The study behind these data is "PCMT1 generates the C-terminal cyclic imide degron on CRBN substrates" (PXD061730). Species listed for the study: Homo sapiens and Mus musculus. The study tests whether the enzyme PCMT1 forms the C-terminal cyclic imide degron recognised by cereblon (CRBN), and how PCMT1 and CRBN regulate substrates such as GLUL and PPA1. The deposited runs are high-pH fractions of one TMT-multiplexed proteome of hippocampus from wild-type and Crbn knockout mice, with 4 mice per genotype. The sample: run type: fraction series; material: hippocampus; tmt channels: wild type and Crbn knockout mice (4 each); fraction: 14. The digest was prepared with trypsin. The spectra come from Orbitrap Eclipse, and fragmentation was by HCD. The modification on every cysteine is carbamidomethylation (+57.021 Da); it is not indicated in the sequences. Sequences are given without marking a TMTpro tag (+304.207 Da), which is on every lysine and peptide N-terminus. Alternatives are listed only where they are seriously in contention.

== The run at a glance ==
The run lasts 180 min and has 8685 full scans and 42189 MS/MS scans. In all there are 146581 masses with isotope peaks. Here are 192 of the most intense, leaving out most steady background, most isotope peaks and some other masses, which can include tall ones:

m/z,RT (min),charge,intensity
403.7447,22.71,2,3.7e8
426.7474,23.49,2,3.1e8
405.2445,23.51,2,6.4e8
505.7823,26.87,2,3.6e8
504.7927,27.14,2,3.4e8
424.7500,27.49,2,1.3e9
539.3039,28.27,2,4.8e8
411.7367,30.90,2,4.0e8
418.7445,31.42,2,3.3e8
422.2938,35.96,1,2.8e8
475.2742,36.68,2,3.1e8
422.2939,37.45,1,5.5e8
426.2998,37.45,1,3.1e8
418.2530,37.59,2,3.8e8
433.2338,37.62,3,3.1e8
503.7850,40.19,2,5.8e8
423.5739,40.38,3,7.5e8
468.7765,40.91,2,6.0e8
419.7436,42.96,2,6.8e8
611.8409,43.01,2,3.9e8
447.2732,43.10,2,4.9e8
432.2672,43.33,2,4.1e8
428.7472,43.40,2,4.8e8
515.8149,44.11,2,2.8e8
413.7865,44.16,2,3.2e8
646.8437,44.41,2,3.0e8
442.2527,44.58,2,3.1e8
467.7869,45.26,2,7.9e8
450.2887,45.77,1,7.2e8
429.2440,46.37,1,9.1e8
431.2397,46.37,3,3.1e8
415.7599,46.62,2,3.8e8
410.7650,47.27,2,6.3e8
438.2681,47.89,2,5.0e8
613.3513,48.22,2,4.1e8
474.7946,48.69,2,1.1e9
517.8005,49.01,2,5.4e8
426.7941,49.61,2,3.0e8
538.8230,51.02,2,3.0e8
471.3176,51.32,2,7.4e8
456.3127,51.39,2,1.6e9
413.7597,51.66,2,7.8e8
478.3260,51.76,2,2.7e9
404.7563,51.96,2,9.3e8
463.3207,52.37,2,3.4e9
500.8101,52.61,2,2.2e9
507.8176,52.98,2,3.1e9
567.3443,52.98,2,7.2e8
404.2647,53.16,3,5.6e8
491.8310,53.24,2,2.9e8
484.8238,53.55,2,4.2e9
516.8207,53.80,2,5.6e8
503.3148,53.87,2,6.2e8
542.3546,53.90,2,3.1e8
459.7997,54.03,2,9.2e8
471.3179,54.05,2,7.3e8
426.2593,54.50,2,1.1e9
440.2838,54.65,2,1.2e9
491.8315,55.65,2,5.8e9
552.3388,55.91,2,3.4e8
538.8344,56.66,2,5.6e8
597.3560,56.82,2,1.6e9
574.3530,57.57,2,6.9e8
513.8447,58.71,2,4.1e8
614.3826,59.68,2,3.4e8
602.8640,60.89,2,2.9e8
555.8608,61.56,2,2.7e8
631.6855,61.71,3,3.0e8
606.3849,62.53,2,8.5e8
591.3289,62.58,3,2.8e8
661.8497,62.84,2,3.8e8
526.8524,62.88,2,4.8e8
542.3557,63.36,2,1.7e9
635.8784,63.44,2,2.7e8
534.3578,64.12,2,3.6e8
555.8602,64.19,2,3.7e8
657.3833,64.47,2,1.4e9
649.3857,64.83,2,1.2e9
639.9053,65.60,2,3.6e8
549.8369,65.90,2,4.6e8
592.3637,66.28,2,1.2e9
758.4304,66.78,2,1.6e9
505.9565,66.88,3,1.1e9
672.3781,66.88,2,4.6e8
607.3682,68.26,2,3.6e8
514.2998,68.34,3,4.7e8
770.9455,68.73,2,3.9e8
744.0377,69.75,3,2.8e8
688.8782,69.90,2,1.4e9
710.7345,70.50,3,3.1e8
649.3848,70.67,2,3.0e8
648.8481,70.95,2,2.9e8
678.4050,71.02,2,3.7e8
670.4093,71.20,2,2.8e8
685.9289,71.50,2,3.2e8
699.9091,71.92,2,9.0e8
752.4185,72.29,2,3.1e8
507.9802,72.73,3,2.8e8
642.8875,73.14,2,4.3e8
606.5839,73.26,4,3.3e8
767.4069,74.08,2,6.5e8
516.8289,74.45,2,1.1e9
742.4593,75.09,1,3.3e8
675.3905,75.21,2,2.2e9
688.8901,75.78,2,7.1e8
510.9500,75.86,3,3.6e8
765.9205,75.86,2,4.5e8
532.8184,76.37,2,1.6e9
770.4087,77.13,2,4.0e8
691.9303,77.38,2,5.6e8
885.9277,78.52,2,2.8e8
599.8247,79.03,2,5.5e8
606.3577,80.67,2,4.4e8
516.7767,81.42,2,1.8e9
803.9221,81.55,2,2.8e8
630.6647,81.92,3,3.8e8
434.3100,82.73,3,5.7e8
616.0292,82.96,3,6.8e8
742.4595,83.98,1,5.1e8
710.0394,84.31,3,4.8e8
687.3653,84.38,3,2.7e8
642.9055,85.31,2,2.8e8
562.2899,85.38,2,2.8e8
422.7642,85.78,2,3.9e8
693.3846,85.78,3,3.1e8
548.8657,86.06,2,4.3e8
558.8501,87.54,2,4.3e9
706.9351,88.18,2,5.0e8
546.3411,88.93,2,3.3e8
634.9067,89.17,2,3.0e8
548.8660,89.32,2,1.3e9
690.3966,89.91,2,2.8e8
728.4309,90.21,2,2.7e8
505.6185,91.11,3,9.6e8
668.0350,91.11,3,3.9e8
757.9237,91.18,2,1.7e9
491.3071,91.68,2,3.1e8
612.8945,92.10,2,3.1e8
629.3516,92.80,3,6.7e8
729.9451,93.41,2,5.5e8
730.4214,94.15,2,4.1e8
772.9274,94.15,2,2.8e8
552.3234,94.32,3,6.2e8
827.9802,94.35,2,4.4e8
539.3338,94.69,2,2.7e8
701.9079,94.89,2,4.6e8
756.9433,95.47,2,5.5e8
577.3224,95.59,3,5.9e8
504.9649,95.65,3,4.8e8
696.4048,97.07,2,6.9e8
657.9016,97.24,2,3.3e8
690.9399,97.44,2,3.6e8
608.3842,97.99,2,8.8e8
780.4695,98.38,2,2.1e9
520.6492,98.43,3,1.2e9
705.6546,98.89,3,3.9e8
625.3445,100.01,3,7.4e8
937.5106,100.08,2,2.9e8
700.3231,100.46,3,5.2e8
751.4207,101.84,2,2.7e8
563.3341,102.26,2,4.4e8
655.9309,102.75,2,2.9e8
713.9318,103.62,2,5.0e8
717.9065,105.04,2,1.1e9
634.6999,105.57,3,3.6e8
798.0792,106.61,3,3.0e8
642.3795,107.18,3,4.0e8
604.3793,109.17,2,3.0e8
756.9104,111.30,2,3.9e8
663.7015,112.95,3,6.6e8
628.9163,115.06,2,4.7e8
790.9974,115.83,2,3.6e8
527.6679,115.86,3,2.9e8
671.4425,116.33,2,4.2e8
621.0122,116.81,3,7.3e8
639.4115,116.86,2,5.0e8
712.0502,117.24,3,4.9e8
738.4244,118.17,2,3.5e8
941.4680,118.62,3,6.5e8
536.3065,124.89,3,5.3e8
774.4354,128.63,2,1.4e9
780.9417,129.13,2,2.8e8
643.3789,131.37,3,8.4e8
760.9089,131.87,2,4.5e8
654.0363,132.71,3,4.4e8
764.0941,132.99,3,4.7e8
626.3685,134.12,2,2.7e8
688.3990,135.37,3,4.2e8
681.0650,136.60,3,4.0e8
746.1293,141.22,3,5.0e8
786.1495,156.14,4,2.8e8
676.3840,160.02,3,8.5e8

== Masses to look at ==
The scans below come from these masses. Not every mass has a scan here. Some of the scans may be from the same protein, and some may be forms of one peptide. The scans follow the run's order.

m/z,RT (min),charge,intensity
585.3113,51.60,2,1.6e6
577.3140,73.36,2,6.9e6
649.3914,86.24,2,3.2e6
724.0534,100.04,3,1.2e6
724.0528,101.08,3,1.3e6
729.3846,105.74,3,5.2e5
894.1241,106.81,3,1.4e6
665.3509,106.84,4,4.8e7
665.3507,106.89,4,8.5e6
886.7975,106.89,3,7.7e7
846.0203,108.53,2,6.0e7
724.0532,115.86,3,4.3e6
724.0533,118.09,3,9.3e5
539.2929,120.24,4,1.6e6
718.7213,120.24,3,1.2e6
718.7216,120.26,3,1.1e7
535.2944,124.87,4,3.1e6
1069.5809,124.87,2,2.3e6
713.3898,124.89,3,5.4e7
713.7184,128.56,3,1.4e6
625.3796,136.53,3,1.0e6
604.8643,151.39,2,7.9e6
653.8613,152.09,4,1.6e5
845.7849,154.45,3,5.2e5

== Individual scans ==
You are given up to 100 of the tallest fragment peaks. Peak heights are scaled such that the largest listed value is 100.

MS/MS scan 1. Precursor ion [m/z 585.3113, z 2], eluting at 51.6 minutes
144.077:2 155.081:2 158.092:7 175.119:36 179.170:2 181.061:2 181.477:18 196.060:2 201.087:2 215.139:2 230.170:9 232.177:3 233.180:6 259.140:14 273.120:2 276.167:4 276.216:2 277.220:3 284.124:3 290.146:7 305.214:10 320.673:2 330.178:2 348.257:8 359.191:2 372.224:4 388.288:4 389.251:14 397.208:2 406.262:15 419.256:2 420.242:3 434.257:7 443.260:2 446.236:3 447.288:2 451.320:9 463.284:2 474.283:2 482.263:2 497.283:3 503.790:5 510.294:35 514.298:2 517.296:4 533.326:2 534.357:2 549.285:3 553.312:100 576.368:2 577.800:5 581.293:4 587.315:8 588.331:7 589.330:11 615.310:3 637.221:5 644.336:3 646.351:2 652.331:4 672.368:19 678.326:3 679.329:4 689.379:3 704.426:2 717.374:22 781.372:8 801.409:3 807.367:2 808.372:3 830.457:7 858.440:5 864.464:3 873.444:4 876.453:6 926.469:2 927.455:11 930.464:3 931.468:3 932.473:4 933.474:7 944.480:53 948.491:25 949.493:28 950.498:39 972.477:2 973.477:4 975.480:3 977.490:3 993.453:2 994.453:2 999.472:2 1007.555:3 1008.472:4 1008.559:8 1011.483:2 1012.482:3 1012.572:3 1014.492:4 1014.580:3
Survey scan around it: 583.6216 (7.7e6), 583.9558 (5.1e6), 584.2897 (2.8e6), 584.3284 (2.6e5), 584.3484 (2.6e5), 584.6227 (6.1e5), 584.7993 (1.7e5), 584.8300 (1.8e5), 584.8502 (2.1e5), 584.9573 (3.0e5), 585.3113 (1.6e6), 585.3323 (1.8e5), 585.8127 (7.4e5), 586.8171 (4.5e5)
Ranked matches:
1. EM[+15.9949]AELTR - 0.99
Source protein: Spectrin beta chain, non-erythrocytic 1 (Sptbn1, Q62261) (or a close relative)
What each peak is:
* 553.31 = precursor-64^2
* 175.12 = y1
* 717.37 = b4-64
* 672.37 = y6-64
* 406.26 = a1
* 259.14 = y2-17
* 389.25 = y3
* 589.33 = y5
* 305.21 = intact tag
* 781.37 = b4
* 434.26 = b1
* 158.09 = y1-17
* 588.33 = b3-64
* 830.46 = b5-64
* 876.45 = b5-18
* 276.17 = y2
* 517.30 = b2-64
* 652.33 = b3
* 372.22 = y3-17
* 581.29 = b2
* 977.49 = b6-18

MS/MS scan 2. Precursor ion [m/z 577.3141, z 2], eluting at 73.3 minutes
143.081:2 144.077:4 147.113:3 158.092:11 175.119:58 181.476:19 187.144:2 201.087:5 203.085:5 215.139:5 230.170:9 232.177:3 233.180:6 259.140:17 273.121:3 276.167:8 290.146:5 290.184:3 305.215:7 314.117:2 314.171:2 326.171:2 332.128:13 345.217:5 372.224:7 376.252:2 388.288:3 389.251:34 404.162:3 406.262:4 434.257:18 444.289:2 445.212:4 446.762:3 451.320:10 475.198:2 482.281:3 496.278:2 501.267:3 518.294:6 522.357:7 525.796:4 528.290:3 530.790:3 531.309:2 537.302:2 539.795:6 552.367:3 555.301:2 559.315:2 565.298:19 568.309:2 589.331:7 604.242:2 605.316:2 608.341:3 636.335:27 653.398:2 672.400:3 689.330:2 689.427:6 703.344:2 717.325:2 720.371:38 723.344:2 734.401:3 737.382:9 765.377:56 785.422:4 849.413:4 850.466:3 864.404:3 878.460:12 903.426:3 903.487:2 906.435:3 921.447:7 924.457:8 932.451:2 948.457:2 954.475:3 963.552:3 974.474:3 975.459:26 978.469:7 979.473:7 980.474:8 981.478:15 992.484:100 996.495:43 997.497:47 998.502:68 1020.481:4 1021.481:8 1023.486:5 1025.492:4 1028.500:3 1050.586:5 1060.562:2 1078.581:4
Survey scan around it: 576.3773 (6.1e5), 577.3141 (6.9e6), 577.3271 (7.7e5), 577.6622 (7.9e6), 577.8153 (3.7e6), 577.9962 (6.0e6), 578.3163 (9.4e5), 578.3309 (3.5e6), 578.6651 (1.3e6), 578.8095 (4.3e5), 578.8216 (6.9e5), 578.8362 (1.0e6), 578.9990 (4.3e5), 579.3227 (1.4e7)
Against scan 1, this peptide measures about 15.99 Da lighter. Recurring here: that scan's b1, y1, y2, y3 and y5. Moved by the same mass: that scan's b2 to 565.30, b3 to 636.34, b4 to 765.38.
Ranked matches:
1. EMAELTR - 0.99
Source protein: Spectrin beta chain, non-erythrocytic 1 (Sptbn1, Q62261) (or a close relative)
What each peak is:
* 175.12 = y1
* 765.38 = b4
* 720.37 = y6
* 389.25 = y3
* 636.34 = b3
* 565.30 = b2
* 434.26 = b1
* 259.14 = y2-17
* 332.13 = int MAE
* 878.46 = b5
* 158.09 = y1-17
* 737.38 = a4
* 276.17 = y2
* 372.22 = y3-17
* 305.22 = intact tag
* 589.33 = y5
* 518.29 = y4
* 406.26 = a1
* 445.21 = int MAEL
* 608.34 = a3
* 501.27 = y4-17
* 850.47 = a5
* 314.17 = int AEL
* 537.30 = a2
* 703.34 = y6-17
* 314.12 = int MAE-18
* 568.31 = precursor-18^2

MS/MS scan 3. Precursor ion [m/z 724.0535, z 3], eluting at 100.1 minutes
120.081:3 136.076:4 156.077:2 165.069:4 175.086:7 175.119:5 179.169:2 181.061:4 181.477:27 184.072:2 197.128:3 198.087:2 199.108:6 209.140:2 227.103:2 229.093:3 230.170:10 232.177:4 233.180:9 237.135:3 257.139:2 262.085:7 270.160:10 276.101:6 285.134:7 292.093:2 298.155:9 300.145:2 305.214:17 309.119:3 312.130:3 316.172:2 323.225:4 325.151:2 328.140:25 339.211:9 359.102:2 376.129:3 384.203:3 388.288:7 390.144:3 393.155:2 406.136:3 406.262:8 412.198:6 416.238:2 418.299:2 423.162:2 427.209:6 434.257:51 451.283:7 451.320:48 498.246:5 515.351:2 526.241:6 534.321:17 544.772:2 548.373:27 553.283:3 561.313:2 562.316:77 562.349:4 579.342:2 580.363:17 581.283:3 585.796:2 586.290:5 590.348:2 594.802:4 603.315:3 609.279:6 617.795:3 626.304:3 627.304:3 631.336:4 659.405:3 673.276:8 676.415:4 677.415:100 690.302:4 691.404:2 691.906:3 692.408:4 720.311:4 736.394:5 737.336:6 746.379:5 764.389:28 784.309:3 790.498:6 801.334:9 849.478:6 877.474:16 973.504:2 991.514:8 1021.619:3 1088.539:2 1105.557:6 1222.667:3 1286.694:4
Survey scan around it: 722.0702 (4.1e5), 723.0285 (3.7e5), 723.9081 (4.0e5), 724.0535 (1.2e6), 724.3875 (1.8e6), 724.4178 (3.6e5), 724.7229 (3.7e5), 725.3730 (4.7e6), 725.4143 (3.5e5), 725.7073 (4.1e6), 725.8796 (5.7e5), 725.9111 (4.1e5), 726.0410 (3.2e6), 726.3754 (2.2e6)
Ranked matches:
1. EQW[+15.9949]LNNM[+15.9949]QIPEK - 0.90
Source protein: Spectrin beta chain, non-erythrocytic 1 (Sptbn1, Q62261)
What each peak is:
* 677.42 = y3
* 562.32 = b2
* 434.26 = b1
* 451.32 = y1
* 764.39 = b3
* 305.21 = intact tag
* 534.32 = a2
* 580.36 = y2
* 877.47 = b4
* 339.21 = y3^2
* 406.26 = a1
* 991.51 = b5
* 262.09 = int NM[+15.9949]
* 790.50 = y4
* 276.10 = int M[+15.9949]Q
* 849.48 = a4
* 1105.56 = b6
* 199.11 = int PE-28
* 746.38 = b3-18
* 736.39 = a3
* 562.35 = y2-18
* 229.09 = int NN
* 376.13 = int NNM[+15.9949]
* 659.41 = y3-18
* 390.14 = int NM[+15.9949]Q
* 1088.54 = b6-17
* 227.10 = int PE
* 973.50 = b5-18

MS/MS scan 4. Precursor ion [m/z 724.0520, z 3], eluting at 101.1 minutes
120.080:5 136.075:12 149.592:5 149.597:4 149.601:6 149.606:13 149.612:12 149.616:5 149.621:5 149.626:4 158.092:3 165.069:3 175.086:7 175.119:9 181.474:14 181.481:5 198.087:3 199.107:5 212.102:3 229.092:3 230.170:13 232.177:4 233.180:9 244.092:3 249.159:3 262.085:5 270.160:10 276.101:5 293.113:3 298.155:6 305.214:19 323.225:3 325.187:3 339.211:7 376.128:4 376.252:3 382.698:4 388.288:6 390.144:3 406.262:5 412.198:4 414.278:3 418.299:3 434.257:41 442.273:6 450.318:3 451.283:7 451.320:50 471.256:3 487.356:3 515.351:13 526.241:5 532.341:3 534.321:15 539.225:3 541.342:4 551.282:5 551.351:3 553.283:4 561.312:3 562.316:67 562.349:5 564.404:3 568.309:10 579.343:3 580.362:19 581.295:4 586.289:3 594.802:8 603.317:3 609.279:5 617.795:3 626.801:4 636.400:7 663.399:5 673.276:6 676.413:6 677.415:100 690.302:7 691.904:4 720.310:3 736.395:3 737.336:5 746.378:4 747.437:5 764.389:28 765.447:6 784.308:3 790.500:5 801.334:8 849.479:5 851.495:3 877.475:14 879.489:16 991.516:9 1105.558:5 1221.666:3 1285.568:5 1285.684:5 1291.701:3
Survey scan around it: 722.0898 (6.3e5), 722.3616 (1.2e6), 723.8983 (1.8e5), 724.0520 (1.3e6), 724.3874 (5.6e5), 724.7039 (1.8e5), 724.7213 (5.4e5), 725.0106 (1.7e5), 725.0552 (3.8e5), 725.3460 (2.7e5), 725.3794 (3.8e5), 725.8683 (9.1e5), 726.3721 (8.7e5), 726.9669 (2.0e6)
The same precursor as scan 3. Shared peaks include scan 3's b4, b5, b6, y1, y2, y3, y3^2 and y4.
Ranked matches:
1. EQW[+15.9949]LNNM[+15.9949]QIPEK - 0.90
Source protein: Spectrin beta chain, non-erythrocytic 1 (Sptbn1, Q62261)
What each peak is:
* 677.42 = y3
* 562.32 = b2
* 451.32 = y1
* 434.26 = b1
* 764.39 = b3
* 305.21 = intact tag
* 580.36 = y2
* 534.32 = a2
* 877.48 = b4
* 991.52 = b5
* 339.21 = y3^2
* 406.26 = a1
* 276.10 = int M[+15.9949]Q
* 1105.56 = b6
* 562.35 = y2-18
* 790.50 = y4
* 262.09 = int NM[+15.9949]
* 849.48 = a4
* 746.38 = b3-18
* 376.13 = int NNM[+15.9949]
* 736.40 = a3
* 390.14 = int NM[+15.9949]Q
* 229.09 = int NN

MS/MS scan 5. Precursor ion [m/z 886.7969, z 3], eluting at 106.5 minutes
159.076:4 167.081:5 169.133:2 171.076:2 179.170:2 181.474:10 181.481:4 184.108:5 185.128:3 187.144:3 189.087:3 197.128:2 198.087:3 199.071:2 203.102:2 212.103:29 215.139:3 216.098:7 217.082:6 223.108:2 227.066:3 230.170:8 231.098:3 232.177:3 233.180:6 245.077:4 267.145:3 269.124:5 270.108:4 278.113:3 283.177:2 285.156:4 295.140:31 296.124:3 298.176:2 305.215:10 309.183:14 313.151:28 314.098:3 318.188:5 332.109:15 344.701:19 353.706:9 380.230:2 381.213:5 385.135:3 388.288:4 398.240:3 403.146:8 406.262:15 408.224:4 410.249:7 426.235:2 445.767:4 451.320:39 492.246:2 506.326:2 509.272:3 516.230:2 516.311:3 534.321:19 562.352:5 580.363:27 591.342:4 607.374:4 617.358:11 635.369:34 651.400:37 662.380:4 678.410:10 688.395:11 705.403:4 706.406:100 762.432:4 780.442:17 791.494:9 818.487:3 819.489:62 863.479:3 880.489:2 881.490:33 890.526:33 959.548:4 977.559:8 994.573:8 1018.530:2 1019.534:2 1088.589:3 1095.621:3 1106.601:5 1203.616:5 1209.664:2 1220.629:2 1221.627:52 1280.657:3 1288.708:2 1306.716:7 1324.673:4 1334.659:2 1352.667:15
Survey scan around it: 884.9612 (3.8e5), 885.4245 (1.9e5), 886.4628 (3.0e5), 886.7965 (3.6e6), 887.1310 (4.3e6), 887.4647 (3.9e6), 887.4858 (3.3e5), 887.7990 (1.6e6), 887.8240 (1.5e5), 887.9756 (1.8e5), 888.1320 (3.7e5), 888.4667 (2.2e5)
Ranked matches:
1. TQTAIASEDMPNTLTEAEK - 0.99
Source protein: Spectrin beta chain, non-erythrocytic 1 (Sptbn1, Q62261)
What each peak is:
* 706.41 = b4
* 819.49 = b5
* 1221.63 = b9
* 451.32 = y1
* 651.40 = y3
* 635.37 = b3
* 890.53 = b6
* 881.49 = y5
* 295.14 = int PNT-18
* 212.10 = int PN
* 313.15 = int PNT
* 580.36 = y2
* 534.32 = b2
* 780.44 = y4
* 332.11 = int SED
* 1352.67 = b10
* 406.26 = b1
* 617.36 = b3-18
* 688.40 = b4-18
* 305.22 = intact tag
* 678.41 = a4
* 791.49 = a5
* 403.15 = int ASED
* 994.57 = y6
* 977.56 = b7
* 216.10 = int NT
* 1306.72 = y9
* 217.08 = int SE
* 1106.60 = b8
* 184.11 = int PN-28
* 562.35 = y2-18
* 1203.62 = b9-18
* 762.43 = y4-18
* 959.55 = b7-18
* 159.08 = int AS
* 607.37 = a3
* 1324.67 = a10
* 245.08 = int ED
* 215.14 = int TL
* 198.09 = int NT-18
* 187.14 = int TL-28
* 1088.59 = b8-18
* 1095.62 = y7
* 227.07 = int ED-18
* 516.31 = b2-18
* 863.48 = y5-18
* 185.13 = int AI
* 189.09 = int SE-28
* 314.10 = int SED-18
* 231.10 = int TE
* 426.24 = int PNTL
* 197.13 = int TL-18
* 203.10 = int TE-28
* 199.07 = int SE-18
* 506.33 = a2
* 1334.66 = b10-18
* 1209.66 = y8
* 1288.71 = y9-18

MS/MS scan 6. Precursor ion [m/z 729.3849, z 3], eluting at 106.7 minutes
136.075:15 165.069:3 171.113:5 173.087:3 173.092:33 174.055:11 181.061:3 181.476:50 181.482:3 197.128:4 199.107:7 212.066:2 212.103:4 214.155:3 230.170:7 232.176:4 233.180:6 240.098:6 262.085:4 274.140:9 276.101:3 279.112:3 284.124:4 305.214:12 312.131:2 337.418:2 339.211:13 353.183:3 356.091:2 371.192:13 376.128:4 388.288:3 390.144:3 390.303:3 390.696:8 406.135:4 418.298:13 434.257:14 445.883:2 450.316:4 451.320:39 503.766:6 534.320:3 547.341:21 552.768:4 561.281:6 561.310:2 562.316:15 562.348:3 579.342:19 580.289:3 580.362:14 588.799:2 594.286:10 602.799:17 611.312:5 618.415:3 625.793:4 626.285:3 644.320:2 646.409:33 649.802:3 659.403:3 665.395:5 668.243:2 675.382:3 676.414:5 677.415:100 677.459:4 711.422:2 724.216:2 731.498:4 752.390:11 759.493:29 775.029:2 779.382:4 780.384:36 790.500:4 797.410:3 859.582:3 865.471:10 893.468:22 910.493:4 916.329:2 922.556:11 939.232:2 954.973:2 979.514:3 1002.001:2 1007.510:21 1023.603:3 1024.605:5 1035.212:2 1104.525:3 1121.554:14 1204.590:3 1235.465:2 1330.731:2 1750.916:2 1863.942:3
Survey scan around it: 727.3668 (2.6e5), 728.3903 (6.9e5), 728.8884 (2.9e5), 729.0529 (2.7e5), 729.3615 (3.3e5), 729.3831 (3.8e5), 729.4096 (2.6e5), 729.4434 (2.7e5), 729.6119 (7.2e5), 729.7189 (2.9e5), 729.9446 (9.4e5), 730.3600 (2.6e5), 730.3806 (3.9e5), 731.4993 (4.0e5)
Relative to scan 3, this peptide measures about 15.99 Da heavier. Recurring here: scan 3's b1, b2, y1, y2, y3, y3^2 and y4. Moved by the same mass: scan 3's b3 to 780.38, b4 to 893.47, b5 to 1007.51, b6 to 1121.55.
Ranked matches:
1. EQW[+31.9898]LNNM[+15.9949]QIPEK - 0.90
Source protein: Spectrin beta chain, non-erythrocytic 1 (Sptbn1, Q62261)
What each peak is:
* 677.42 = y3
* 451.32 = y1
* 780.38 = b3
* 893.47 = b4
* 1007.51 = b5
* 562.32 = b2
* 580.36 = y2
* 1121.55 = b6
* 434.26 = b1
* 339.21 = y3^2
* 305.21 = intact tag
* 752.39 = a3
* 865.47 = a4
* 376.13 = int NNM[+15.9949]
* 790.50 = y4
* 1204.59 = b7-64
* 390.14 = int NM[+15.9949]Q
* 1104.53 = b6-17
* 659.40 = y3-18
* 979.51 = a5
* 562.35 = y2-18
* 534.32 = a2

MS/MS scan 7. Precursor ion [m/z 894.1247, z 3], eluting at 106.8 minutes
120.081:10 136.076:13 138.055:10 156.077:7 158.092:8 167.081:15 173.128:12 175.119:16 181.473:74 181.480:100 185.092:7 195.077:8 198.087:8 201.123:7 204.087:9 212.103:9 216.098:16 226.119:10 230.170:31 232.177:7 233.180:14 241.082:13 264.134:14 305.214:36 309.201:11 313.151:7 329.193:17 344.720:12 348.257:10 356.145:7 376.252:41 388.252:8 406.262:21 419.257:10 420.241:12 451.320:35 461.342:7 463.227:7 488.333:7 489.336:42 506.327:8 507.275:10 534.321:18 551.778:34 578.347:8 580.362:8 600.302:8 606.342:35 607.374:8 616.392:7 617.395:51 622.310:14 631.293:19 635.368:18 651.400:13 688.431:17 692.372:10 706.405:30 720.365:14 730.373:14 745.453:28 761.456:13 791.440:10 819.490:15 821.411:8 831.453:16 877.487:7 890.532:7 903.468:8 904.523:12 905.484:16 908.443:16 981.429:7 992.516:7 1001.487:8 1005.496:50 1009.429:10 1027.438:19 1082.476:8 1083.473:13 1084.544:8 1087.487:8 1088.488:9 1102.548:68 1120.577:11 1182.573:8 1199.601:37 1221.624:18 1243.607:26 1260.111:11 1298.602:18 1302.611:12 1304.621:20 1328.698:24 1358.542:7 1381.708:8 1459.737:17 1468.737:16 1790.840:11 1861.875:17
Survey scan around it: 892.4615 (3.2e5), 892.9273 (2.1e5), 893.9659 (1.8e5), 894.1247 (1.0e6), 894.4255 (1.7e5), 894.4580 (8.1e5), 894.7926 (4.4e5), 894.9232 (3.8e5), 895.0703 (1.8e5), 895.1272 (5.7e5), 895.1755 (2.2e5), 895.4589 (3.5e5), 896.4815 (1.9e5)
Relative to scan 5, this peptide measures about 21.98 Da heavier. The peaks in common include that scan's b3, b4, b5, b6, b9, y1, y2 and y3. Shifted by that mass: that scan's y5 to 903.47, y9 to 1328.70.
Ranked matches:
1. TQTAIASEDMPNTLTEAEK plus a sodium ion in place of a proton (+21.982 Da), site not determined - 0.90
Source protein: Spectrin beta chain, non-erythrocytic 1 (Sptbn1, Q62261)
What each peak is:
* 305.21 = intact tag
* 451.32 = y1
* 706.41 = b4
* 1328.70 = y9
* 406.26 = b1
* 635.37 = b3
* 534.32 = b2
* 1221.62 = b9
* 1861.88 = y14
* 1459.74 = y10
* 819.49 = b5
* 730.37 = y10^2
* 651.40 = y3
* 1790.84 = y13
* 580.36 = y2
* 903.47 = y5
* 607.37 = a3
* 506.33 = a2
* 890.53 = b6

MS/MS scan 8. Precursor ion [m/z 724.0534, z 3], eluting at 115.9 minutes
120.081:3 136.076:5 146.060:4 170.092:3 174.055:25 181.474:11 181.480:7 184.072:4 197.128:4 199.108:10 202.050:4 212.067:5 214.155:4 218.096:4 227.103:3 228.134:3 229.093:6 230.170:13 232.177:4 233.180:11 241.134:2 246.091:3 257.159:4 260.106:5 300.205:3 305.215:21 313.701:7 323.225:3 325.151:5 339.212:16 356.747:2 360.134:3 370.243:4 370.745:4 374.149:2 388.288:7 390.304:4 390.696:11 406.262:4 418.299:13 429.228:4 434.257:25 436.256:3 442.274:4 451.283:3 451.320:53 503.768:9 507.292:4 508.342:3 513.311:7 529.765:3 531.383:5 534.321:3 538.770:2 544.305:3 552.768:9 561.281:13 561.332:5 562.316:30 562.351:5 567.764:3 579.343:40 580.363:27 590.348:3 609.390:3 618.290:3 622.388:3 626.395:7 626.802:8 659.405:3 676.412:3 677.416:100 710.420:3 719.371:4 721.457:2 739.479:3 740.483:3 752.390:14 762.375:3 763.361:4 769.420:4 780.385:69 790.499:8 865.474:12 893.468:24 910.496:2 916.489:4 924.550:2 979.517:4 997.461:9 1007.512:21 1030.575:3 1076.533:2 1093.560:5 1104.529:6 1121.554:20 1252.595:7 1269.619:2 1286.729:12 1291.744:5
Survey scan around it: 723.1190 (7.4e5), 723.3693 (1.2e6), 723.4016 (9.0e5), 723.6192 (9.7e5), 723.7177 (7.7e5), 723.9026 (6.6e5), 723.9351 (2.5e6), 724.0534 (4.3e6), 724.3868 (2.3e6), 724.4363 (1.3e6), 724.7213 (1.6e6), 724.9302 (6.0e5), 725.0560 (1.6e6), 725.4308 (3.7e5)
Against scan 6, this peptide measures about 15.99 Da lighter. Shared peaks include that scan's b4, b5, b6, y1, y2, y3, y3^2 and y4.
Ranked matches:
1. EQW[+31.9898]LNNMQIPEK - 0.90
Source protein: Spectrin beta chain, non-erythrocytic 1 (Sptbn1, Q62261)
What each peak is:
* 677.42 = y3
* 780.39 = b3
* 451.32 = y1
* 562.32 = b2
* 580.36 = y2
* 434.26 = b1
* 893.47 = b4
* 1007.51 = b5
* 305.22 = intact tag
* 1121.55 = b6
* 339.21 = y3^2
* 752.39 = a3
* 865.47 = a4
* 199.11 = int PE-28
* 790.50 = y4
* 1252.60 = b7
* 1104.53 = b6-17
* 229.09 = int NN
* 260.11 = int MQ
* 562.35 = y2-18
* 1093.56 = a6
* 218.10 = int NM-28
* 763.36 = b3-17
* 406.26 = a1
* 979.52 = a5
* 534.32 = a2
* 762.38 = b3-18
* 228.13 = int LN
* 227.10 = int PE
* 659.41 = y3-18
* 246.09 = int NM
* 360.13 = int NNM
* 544.31 = b2-18
* 374.15 = int NMQ

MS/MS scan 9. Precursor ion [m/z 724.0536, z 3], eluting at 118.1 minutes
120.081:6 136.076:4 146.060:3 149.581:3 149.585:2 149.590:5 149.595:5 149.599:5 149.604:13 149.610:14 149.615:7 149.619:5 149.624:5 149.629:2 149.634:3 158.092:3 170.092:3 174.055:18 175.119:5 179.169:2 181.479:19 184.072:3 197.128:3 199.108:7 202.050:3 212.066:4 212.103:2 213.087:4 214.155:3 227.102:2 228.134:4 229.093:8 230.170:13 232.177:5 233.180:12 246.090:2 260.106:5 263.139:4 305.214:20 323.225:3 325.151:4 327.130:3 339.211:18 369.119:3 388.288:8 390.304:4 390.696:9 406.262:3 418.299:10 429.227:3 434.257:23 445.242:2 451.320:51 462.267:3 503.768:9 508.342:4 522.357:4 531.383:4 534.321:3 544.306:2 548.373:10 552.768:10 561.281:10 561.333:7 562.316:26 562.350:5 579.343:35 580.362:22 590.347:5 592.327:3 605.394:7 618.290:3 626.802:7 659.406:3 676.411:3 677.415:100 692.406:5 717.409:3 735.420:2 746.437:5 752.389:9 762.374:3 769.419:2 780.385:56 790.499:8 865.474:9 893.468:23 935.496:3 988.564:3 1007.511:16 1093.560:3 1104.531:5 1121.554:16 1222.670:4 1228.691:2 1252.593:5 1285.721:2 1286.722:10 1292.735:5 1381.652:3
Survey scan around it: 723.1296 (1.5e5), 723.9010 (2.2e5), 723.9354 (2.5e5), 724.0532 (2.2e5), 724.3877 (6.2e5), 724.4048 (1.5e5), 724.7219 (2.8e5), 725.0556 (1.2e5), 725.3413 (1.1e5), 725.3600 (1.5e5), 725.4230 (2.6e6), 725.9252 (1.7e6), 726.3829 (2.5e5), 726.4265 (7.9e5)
Same precursor as scan 8, but 2 min later. The peaks in common include scan 8's b5, b6, b7, y1, y2, y3, y3^2 and y4.
Ranked matches:
1. EQW[+31.9898]LNNMQIPEK - 0.90
Source protein: Spectrin beta chain, non-erythrocytic 1 (Sptbn1, Q62261)
What each peak is:
* 677.42 = y3
* 780.39 = b3
* 451.32 = y1
* 562.32 = b2
* 893.47 = b4
* 434.26 = b1
* 580.36 = y2
* 305.21 = intact tag
* 339.21 = y3^2
* 1007.51 = b5
* 1121.55 = b6
* 752.39 = a3
* 865.47 = a4
* 790.50 = y4
* 229.09 = int NN
* 199.11 = int PE-28
* 1252.59 = b7
* 260.11 = int MQ
* 1104.53 = b6-17
* 562.35 = y2-18
* 228.13 = int LN
* 406.26 = a1
* 762.37 = b3-18
* 1093.56 = a6
* 534.32 = a2
* 659.41 = y3-18
* 246.09 = int NM
* 544.31 = b2-18
* 227.10 = int PE

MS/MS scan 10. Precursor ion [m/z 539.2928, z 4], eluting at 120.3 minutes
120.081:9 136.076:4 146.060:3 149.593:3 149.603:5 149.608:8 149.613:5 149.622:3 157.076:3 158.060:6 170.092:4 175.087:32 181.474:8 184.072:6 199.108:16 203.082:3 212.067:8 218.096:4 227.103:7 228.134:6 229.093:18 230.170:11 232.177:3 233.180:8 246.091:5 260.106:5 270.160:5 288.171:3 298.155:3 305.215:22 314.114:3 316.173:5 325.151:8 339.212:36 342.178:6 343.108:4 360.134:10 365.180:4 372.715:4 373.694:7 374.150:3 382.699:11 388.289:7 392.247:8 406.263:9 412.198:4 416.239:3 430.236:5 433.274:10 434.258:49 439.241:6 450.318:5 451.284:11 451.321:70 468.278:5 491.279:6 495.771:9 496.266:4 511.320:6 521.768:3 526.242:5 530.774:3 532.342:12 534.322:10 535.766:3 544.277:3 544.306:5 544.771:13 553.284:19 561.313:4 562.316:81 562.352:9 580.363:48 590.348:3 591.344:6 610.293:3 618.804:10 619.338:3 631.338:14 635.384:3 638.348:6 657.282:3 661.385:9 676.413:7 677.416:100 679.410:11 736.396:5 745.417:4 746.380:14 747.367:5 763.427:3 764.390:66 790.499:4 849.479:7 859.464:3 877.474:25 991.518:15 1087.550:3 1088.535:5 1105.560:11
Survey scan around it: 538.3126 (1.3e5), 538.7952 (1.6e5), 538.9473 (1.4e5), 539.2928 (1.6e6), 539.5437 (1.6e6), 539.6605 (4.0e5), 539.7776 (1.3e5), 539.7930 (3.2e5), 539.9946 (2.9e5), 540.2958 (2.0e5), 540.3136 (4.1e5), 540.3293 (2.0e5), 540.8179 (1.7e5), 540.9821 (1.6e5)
Against scan 4, the neutral mass is about 15.99 Da lighter. Recurring here: that scan's b4, b5, b6, y1, y2, y3, y3^2 and y4.
Ranked matches:
1. EQW[+15.9949]LNNMQIPEK - 0.99
Source protein: Spectrin beta chain, non-erythrocytic 1 (Sptbn1, Q62261)
What each peak is:
* 677.42 = y3
* 562.32 = b2
* 451.32 = y1
* 764.39 = b3
* 434.26 = b1
* 580.36 = y2
* 339.21 = y3^2
* 877.47 = b4
* 305.22 = intact tag
* 229.09 = int NN
* 199.11 = int PE-28
* 991.52 = b5
* 746.38 = b3-18
* 1105.56 = b6
* 360.13 = int NNM
* 534.32 = a2
* 562.35 = y2-18
* 406.26 = a1
* 849.48 = a4
* 227.10 = int PE
* 228.13 = int LN
* 342.18 = int LNN
* 1088.54 = b6-17
* 544.31 = b2-18
* 747.37 = b3-17
* 260.11 = int MQ
* 246.09 = int NM
* 736.40 = a3
* 218.10 = int NM-28
* 790.50 = y4
* 374.15 = int NMQ
* 1087.55 = b6-18
* 859.46 = b4-18

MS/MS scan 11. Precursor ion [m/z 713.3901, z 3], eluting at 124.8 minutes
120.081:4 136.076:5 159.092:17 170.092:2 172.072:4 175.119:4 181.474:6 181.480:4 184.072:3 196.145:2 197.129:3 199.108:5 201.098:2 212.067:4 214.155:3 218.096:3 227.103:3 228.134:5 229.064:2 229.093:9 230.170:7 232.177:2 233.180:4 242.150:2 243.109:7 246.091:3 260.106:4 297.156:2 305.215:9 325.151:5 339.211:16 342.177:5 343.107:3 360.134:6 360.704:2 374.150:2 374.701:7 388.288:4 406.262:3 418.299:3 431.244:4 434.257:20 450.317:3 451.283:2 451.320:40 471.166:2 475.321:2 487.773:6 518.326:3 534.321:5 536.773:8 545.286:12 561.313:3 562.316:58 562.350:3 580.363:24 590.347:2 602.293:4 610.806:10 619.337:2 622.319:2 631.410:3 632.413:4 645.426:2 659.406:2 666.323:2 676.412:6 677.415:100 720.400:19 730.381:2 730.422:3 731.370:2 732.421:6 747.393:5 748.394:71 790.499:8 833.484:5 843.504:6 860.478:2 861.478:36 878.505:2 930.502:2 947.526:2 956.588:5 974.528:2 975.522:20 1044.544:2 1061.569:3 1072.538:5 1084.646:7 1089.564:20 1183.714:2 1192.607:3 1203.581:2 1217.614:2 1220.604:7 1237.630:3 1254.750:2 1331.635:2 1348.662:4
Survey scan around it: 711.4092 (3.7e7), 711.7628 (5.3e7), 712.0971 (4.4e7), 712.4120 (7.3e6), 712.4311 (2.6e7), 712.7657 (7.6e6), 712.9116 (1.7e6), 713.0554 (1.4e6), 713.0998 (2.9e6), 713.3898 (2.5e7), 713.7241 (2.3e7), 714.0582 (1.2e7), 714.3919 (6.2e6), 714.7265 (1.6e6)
Against scan 10, the neutral mass is about 15.99 Da lighter. The peaks in common include that scan's b1, b2, y1, y2, y3, y3^2 and y4. Shifted by that mass: scan 10's b3 to 748.39, b4 to 861.48, b5 to 975.52, b6 to 1089.56.
Ranked matches:
1. EQWLNNMQIPEK - 0.99
Source protein: Spectrin beta chain, non-erythrocytic 1 (Sptbn1, Q62261)
What each peak is:
* 677.42 = y3
* 748.39 = b3
* 562.32 = b2
* 451.32 = y1
* 861.48 = b4
* 580.36 = y2
* 434.26 = b1
* 1089.56 = b6
* 975.52 = b5
* 720.40 = a3
* 159.09 = imm W
* 339.21 = y3^2
* 545.29 = b2-17
* 305.22 = intact tag
* 229.09 = int NN
* 790.50 = y4
* 1220.60 = b7
* 360.13 = int NNM
* 833.48 = a4
* 199.11 = int PE-28
* 534.32 = a2
* 342.18 = int LNN
* 228.13 = int LN
* 1072.54 = b6-17
* 260.11 = int MQ
* 1348.66 = b8
* 562.35 = y2-18
* 214.16 = int QI-28
* 218.10 = int NM-28
* 1061.57 = a6
* 406.26 = a1
* 246.09 = int NM
* 1192.61 = a7
* 227.10 = int PE
* 374.15 = int NMQ
* 731.37 = b3-17
* 947.53 = a5
* 242.15 = int QI
* 1331.64 = b8-17
* 1203.58 = b7-17
* 659.41 = y3-18
* 730.38 = b3-18
* 201.10 = int NN-28

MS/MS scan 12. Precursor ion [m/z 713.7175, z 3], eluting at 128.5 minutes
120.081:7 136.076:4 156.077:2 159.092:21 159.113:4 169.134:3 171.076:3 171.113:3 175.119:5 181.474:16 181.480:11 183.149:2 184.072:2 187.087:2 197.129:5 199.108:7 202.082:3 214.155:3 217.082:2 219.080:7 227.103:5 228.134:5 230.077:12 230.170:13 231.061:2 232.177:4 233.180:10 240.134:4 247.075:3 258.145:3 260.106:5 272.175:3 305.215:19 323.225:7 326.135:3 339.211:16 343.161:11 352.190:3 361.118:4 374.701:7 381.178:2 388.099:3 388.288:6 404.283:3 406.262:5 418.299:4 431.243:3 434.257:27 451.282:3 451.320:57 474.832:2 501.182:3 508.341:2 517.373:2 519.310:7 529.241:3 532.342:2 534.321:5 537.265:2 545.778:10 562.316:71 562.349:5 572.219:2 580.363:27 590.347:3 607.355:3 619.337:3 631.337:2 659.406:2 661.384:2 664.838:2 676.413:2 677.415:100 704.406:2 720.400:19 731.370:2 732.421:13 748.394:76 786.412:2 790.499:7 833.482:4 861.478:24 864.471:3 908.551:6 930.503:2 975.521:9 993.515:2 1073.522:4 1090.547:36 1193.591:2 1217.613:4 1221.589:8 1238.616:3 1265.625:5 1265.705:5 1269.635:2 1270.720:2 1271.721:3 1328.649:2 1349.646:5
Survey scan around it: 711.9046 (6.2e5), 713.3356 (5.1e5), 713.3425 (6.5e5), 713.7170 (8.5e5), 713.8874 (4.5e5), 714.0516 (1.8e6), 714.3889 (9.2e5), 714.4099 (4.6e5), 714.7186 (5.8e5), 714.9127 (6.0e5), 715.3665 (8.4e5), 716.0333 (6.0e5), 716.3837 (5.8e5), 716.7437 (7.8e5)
Compared with scan 11, the neutral mass is about 0.98 Da heavier. Shared peaks include scan 11's b3, b4, b5, y1, y2, y3, y3^2 and y4. Moved by the same mass: scan 11's b6 to 1090.55, b7 to 1221.59, b8 to 1349.65.
Ranked matches:
1. EQWLNN[+0.9840]MQIPEK - 0.98
Source protein: Spectrin beta chain, non-erythrocytic 1 (Sptbn1, Q62261)
What each peak is:
* 677.42 = y3
* 748.39 = b3
* 562.32 = b2
* 451.32 = y1
* 1090.55 = b6
* 434.26 = b1
* 580.36 = y2
* 861.48 = b4
* 159.09 = imm W
* 720.40 = a3
* 305.22 = intact tag
* 339.21 = y3^2
* 230.08 = int NN[+0.9840]
* 343.16 = int LNN[+0.9840]
* 975.52 = b5
* 1221.59 = b7
* 199.11 = int PE-28
* 790.50 = y4
* 219.08 = int N[+0.9840]M-28
* 1349.65 = b8
* 260.11 = int MQ
* 227.10 = int PE
* 228.13 = int LN
* 534.32 = a2
* 406.26 = a1
* 562.35 = y2-18
* 361.12 = int NN[+0.9840]M
* 833.48 = a4
* 1073.52 = b6-17
* 247.08 = int N[+0.9840]M
* 529.24 = int WLNN[+0.9840]
* 202.08 = int NN[+0.9840]-28
* 659.41 = y3-18
* 731.37 = b3-17
* 1193.59 = a7

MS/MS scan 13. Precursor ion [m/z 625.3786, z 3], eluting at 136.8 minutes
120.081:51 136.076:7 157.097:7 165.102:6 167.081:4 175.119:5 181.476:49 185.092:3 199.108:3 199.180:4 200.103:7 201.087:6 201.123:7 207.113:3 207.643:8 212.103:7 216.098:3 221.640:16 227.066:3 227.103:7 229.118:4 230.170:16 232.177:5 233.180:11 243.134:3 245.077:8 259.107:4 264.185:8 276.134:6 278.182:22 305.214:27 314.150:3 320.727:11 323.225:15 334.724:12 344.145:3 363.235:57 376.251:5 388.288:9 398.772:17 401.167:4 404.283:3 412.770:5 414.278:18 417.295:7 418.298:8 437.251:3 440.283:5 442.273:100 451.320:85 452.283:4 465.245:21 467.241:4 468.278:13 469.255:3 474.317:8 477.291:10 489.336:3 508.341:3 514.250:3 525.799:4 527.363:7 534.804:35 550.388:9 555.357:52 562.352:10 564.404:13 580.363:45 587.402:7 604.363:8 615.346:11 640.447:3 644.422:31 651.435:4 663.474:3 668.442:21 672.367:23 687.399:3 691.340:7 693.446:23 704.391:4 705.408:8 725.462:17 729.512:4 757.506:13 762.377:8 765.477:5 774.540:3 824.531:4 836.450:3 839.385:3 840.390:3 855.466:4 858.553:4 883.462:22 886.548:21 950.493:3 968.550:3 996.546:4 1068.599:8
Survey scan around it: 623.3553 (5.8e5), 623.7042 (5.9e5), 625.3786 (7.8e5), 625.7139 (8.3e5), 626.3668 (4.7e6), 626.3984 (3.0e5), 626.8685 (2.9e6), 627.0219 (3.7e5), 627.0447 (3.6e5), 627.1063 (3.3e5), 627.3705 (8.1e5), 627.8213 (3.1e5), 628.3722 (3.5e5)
Ranked matches:
1. HLLGVEDLLQ[+0.9840]K - 0.99
Source protein: Spectrin beta chain, non-erythrocytic 1 (Sptbn1, Q62261)
What each peak is:
* 442.27 = b1
* 451.32 = y1
* 363.24 = b4^2
* 555.36 = b2
* 580.36 = y2
* 534.80 = b7^2
* 305.21 = intact tag
* 693.45 = y3
* 278.18 = b2^2
* 668.44 = b3
* 414.28 = a1
* 725.46 = b4
* 221.64 = b1^2
* 334.72 = b3^2
* 477.29 = b6^2
* 562.35 = y2-18
* 1068.60 = b7
* 245.08 = int ED
* 157.10 = int GV
* 527.36 = a2
* 201.12 = int VE-28
* 412.77 = b5^2
* 824.53 = b5
* 401.17 = int GVED
* 229.12 = int VE
* 525.80 = y6^2
* 344.15 = int VED
* 227.07 = int ED-18
* 243.13 = int LQ[+0.9840]
* 640.45 = a3

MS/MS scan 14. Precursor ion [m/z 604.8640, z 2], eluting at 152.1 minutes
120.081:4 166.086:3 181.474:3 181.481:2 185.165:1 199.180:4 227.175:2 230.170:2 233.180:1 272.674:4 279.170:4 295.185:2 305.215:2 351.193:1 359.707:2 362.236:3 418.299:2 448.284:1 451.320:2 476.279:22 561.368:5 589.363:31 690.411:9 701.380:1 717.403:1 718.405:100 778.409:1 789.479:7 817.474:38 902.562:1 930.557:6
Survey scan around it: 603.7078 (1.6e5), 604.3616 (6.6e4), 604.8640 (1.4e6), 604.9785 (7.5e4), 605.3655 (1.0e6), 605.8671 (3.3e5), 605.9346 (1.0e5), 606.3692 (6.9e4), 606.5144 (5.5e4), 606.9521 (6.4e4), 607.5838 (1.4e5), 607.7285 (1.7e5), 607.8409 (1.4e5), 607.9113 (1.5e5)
Ranked matches:
1. GNLEVLLF - 0.99
Source protein: Spectrin beta chain, non-erythrocytic 1 (Sptbn1, Q62261) (or a close relative)
What each peak is:
* 718.41 = b4
* 817.47 = b5
* 589.36 = b3
* 476.28 = b2
* 690.41 = a4
* 789.48 = a5
* 930.56 = b6
* 561.37 = a3
* 120.08 = imm F
* 279.17 = y2
* 199.18 = int LL-28
* 166.09 = y1
* 362.24 = b1
* 227.18 = int LL
* 305.22 = intact tag
* 701.38 = b4-17
* 448.28 = a2
* 902.56 = a6

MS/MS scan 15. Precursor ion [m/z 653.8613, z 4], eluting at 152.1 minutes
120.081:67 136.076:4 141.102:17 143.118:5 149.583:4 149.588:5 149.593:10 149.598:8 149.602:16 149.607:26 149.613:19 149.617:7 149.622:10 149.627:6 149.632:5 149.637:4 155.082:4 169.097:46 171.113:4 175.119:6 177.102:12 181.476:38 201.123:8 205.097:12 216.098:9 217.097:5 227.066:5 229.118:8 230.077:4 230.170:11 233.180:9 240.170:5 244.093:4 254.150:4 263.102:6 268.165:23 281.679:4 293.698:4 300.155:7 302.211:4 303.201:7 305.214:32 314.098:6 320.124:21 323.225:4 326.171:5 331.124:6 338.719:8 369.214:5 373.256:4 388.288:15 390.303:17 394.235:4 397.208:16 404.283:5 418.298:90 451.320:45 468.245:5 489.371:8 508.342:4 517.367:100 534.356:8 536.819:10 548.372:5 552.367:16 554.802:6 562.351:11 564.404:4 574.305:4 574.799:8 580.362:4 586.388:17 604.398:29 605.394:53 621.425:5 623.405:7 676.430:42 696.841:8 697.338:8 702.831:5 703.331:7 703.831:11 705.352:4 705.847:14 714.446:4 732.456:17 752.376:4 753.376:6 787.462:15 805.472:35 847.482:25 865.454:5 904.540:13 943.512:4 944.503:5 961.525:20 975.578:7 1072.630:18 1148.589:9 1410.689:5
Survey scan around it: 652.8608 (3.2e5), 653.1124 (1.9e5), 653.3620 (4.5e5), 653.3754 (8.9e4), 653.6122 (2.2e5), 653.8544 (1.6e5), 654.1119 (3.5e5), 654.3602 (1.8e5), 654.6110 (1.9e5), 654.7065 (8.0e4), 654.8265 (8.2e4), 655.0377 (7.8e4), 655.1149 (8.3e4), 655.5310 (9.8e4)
Ranked matches: no reliable match

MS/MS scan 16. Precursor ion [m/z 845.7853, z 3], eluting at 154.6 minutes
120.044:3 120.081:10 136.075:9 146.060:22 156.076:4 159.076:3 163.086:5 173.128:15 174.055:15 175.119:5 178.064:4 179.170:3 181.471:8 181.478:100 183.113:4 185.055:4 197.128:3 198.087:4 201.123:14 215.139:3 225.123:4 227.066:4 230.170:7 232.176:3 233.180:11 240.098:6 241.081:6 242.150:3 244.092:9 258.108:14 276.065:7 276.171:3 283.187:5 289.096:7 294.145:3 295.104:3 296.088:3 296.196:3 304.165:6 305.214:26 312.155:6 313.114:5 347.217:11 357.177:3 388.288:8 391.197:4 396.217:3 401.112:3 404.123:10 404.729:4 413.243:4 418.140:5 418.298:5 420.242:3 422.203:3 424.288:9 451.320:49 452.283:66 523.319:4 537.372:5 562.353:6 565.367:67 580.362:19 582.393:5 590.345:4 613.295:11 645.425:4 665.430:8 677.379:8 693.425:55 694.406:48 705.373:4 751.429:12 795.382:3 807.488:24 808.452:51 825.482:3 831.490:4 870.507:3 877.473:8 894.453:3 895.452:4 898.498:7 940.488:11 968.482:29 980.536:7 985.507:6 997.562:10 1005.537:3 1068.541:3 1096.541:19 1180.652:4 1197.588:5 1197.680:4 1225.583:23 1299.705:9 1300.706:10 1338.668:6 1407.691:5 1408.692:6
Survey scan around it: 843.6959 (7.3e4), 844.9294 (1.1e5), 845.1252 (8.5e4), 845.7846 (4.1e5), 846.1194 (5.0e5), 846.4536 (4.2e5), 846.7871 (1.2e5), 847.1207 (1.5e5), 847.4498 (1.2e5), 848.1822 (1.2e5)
Ranked matches:
1. FLQDCQELSLW[+3.9949]INEK - 0.90
Source protein: Spectrin beta chain, non-erythrocytic 1 (Sptbn1, Q62261)
What each peak is:
* 565.37 = b2
* 452.28 = b1
* 693.43 = b3
* 808.45 = b4
* 451.32 = y1
* 694.41 = y3
* 968.48 = b5
* 305.21 = intact tag
* 807.49 = y4
* 1225.58 = b7
* 1096.54 = b6
* 580.36 = y2
* 173.13 = int LS-28
* 258.11 = int QE
* 201.12 = int LS
* 940.49 = a5
* 120.08 = imm F
* 997.56 = y5
* 404.12 = int QDC
* 424.29 = a1
* 244.09 = int QD
* 677.38 = y3-17
* 665.43 = a3
* 276.07 = int DC
* 289.10 = int CQ
* 980.54 = y5-17
* 304.17 = int LW[+3.9949]
* 240.10 = int QE-18
* 562.35 = y2-18
* 1408.69 = b9-18 M+1
* 1338.67 = b8
* 418.14 = int CQE
* 1197.59 = a7
* 537.37 = a2
* 1407.69 = b9-18
* 183.11 = int LS-18
* 391.20 = int SLW[+3.9949]
* 1197.68 = y7
* 1180.65 = y7-17
* 242.15 = int LQ
* 276.17 = int LW[+3.9949]-28
* 357.18 = int LQD
* 1068.54 = a6

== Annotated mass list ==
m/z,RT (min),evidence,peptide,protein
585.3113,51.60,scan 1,EM[+15.9949]AELTR,Sptbn1 (or a close relative)
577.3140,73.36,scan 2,EMAELTR,Sptbn1 (or a close relative)
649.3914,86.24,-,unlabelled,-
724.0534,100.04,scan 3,EQW[+15.9949]LNNM[+15.9949]QIPEK,Sptbn1
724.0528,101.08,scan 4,EQW[+15.9949]LNNM[+15.9949]QIPEK,Sptbn1
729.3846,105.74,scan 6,EQW[+31.9898]LNNM[+15.9949]QIPEK,Sptbn1
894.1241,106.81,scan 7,TQTAIASEDMPNTLTEAEK + a sodium ion in place of a proton (+21.982 Da) (site open),Sptbn1
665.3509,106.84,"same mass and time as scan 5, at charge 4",TQTAIASEDMPNTLTEAEK,Sptbn1
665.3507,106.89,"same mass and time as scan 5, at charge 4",TQTAIASEDMPNTLTEAEK,Sptbn1
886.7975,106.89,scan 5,TQTAIASEDMPNTLTEAEK,Sptbn1
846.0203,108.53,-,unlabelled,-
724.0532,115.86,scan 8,EQW[+31.9898]LNNMQIPEK,Sptbn1
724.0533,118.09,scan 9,EQW[+31.9898]LNNMQIPEK,Sptbn1
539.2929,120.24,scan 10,EQW[+15.9949]LNNMQIPEK,Sptbn1
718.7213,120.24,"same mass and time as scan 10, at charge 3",EQW[+15.9949]LNNMQIPEK,Sptbn1
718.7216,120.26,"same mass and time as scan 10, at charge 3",EQW[+15.9949]LNNMQIPEK,Sptbn1
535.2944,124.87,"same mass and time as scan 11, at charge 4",EQWLNNMQIPEK,Sptbn1
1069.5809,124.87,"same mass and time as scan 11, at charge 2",EQWLNNMQIPEK,Sptbn1
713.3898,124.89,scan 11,EQWLNNMQIPEK,Sptbn1
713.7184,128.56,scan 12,EQWLNN[+0.9840]MQIPEK,Sptbn1
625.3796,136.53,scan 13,HLLGVEDLLQ[+0.9840]K,Sptbn1
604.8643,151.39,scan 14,GNLEVLLF,Sptbn1 (or a close relative)
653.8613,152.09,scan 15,unlabelled,-
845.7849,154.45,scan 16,FLQDCQELSLW[+3.9949]INEK,Sptbn1

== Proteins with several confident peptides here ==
- Scans 1, 2, 3, 4, 5, 6, 7, 8, 9, 10, 11, 12, 13, 14 and 16: 6 peptides of Spectrin beta chain, non-erythrocytic 1 (Sptbn1, Q62261). These scans cover residues 360-367, 559-569, 833-839, 869-880, 1081-1099 and 1280-1294 of its 2363 residues. 2 of the peptides could also come from a close relative.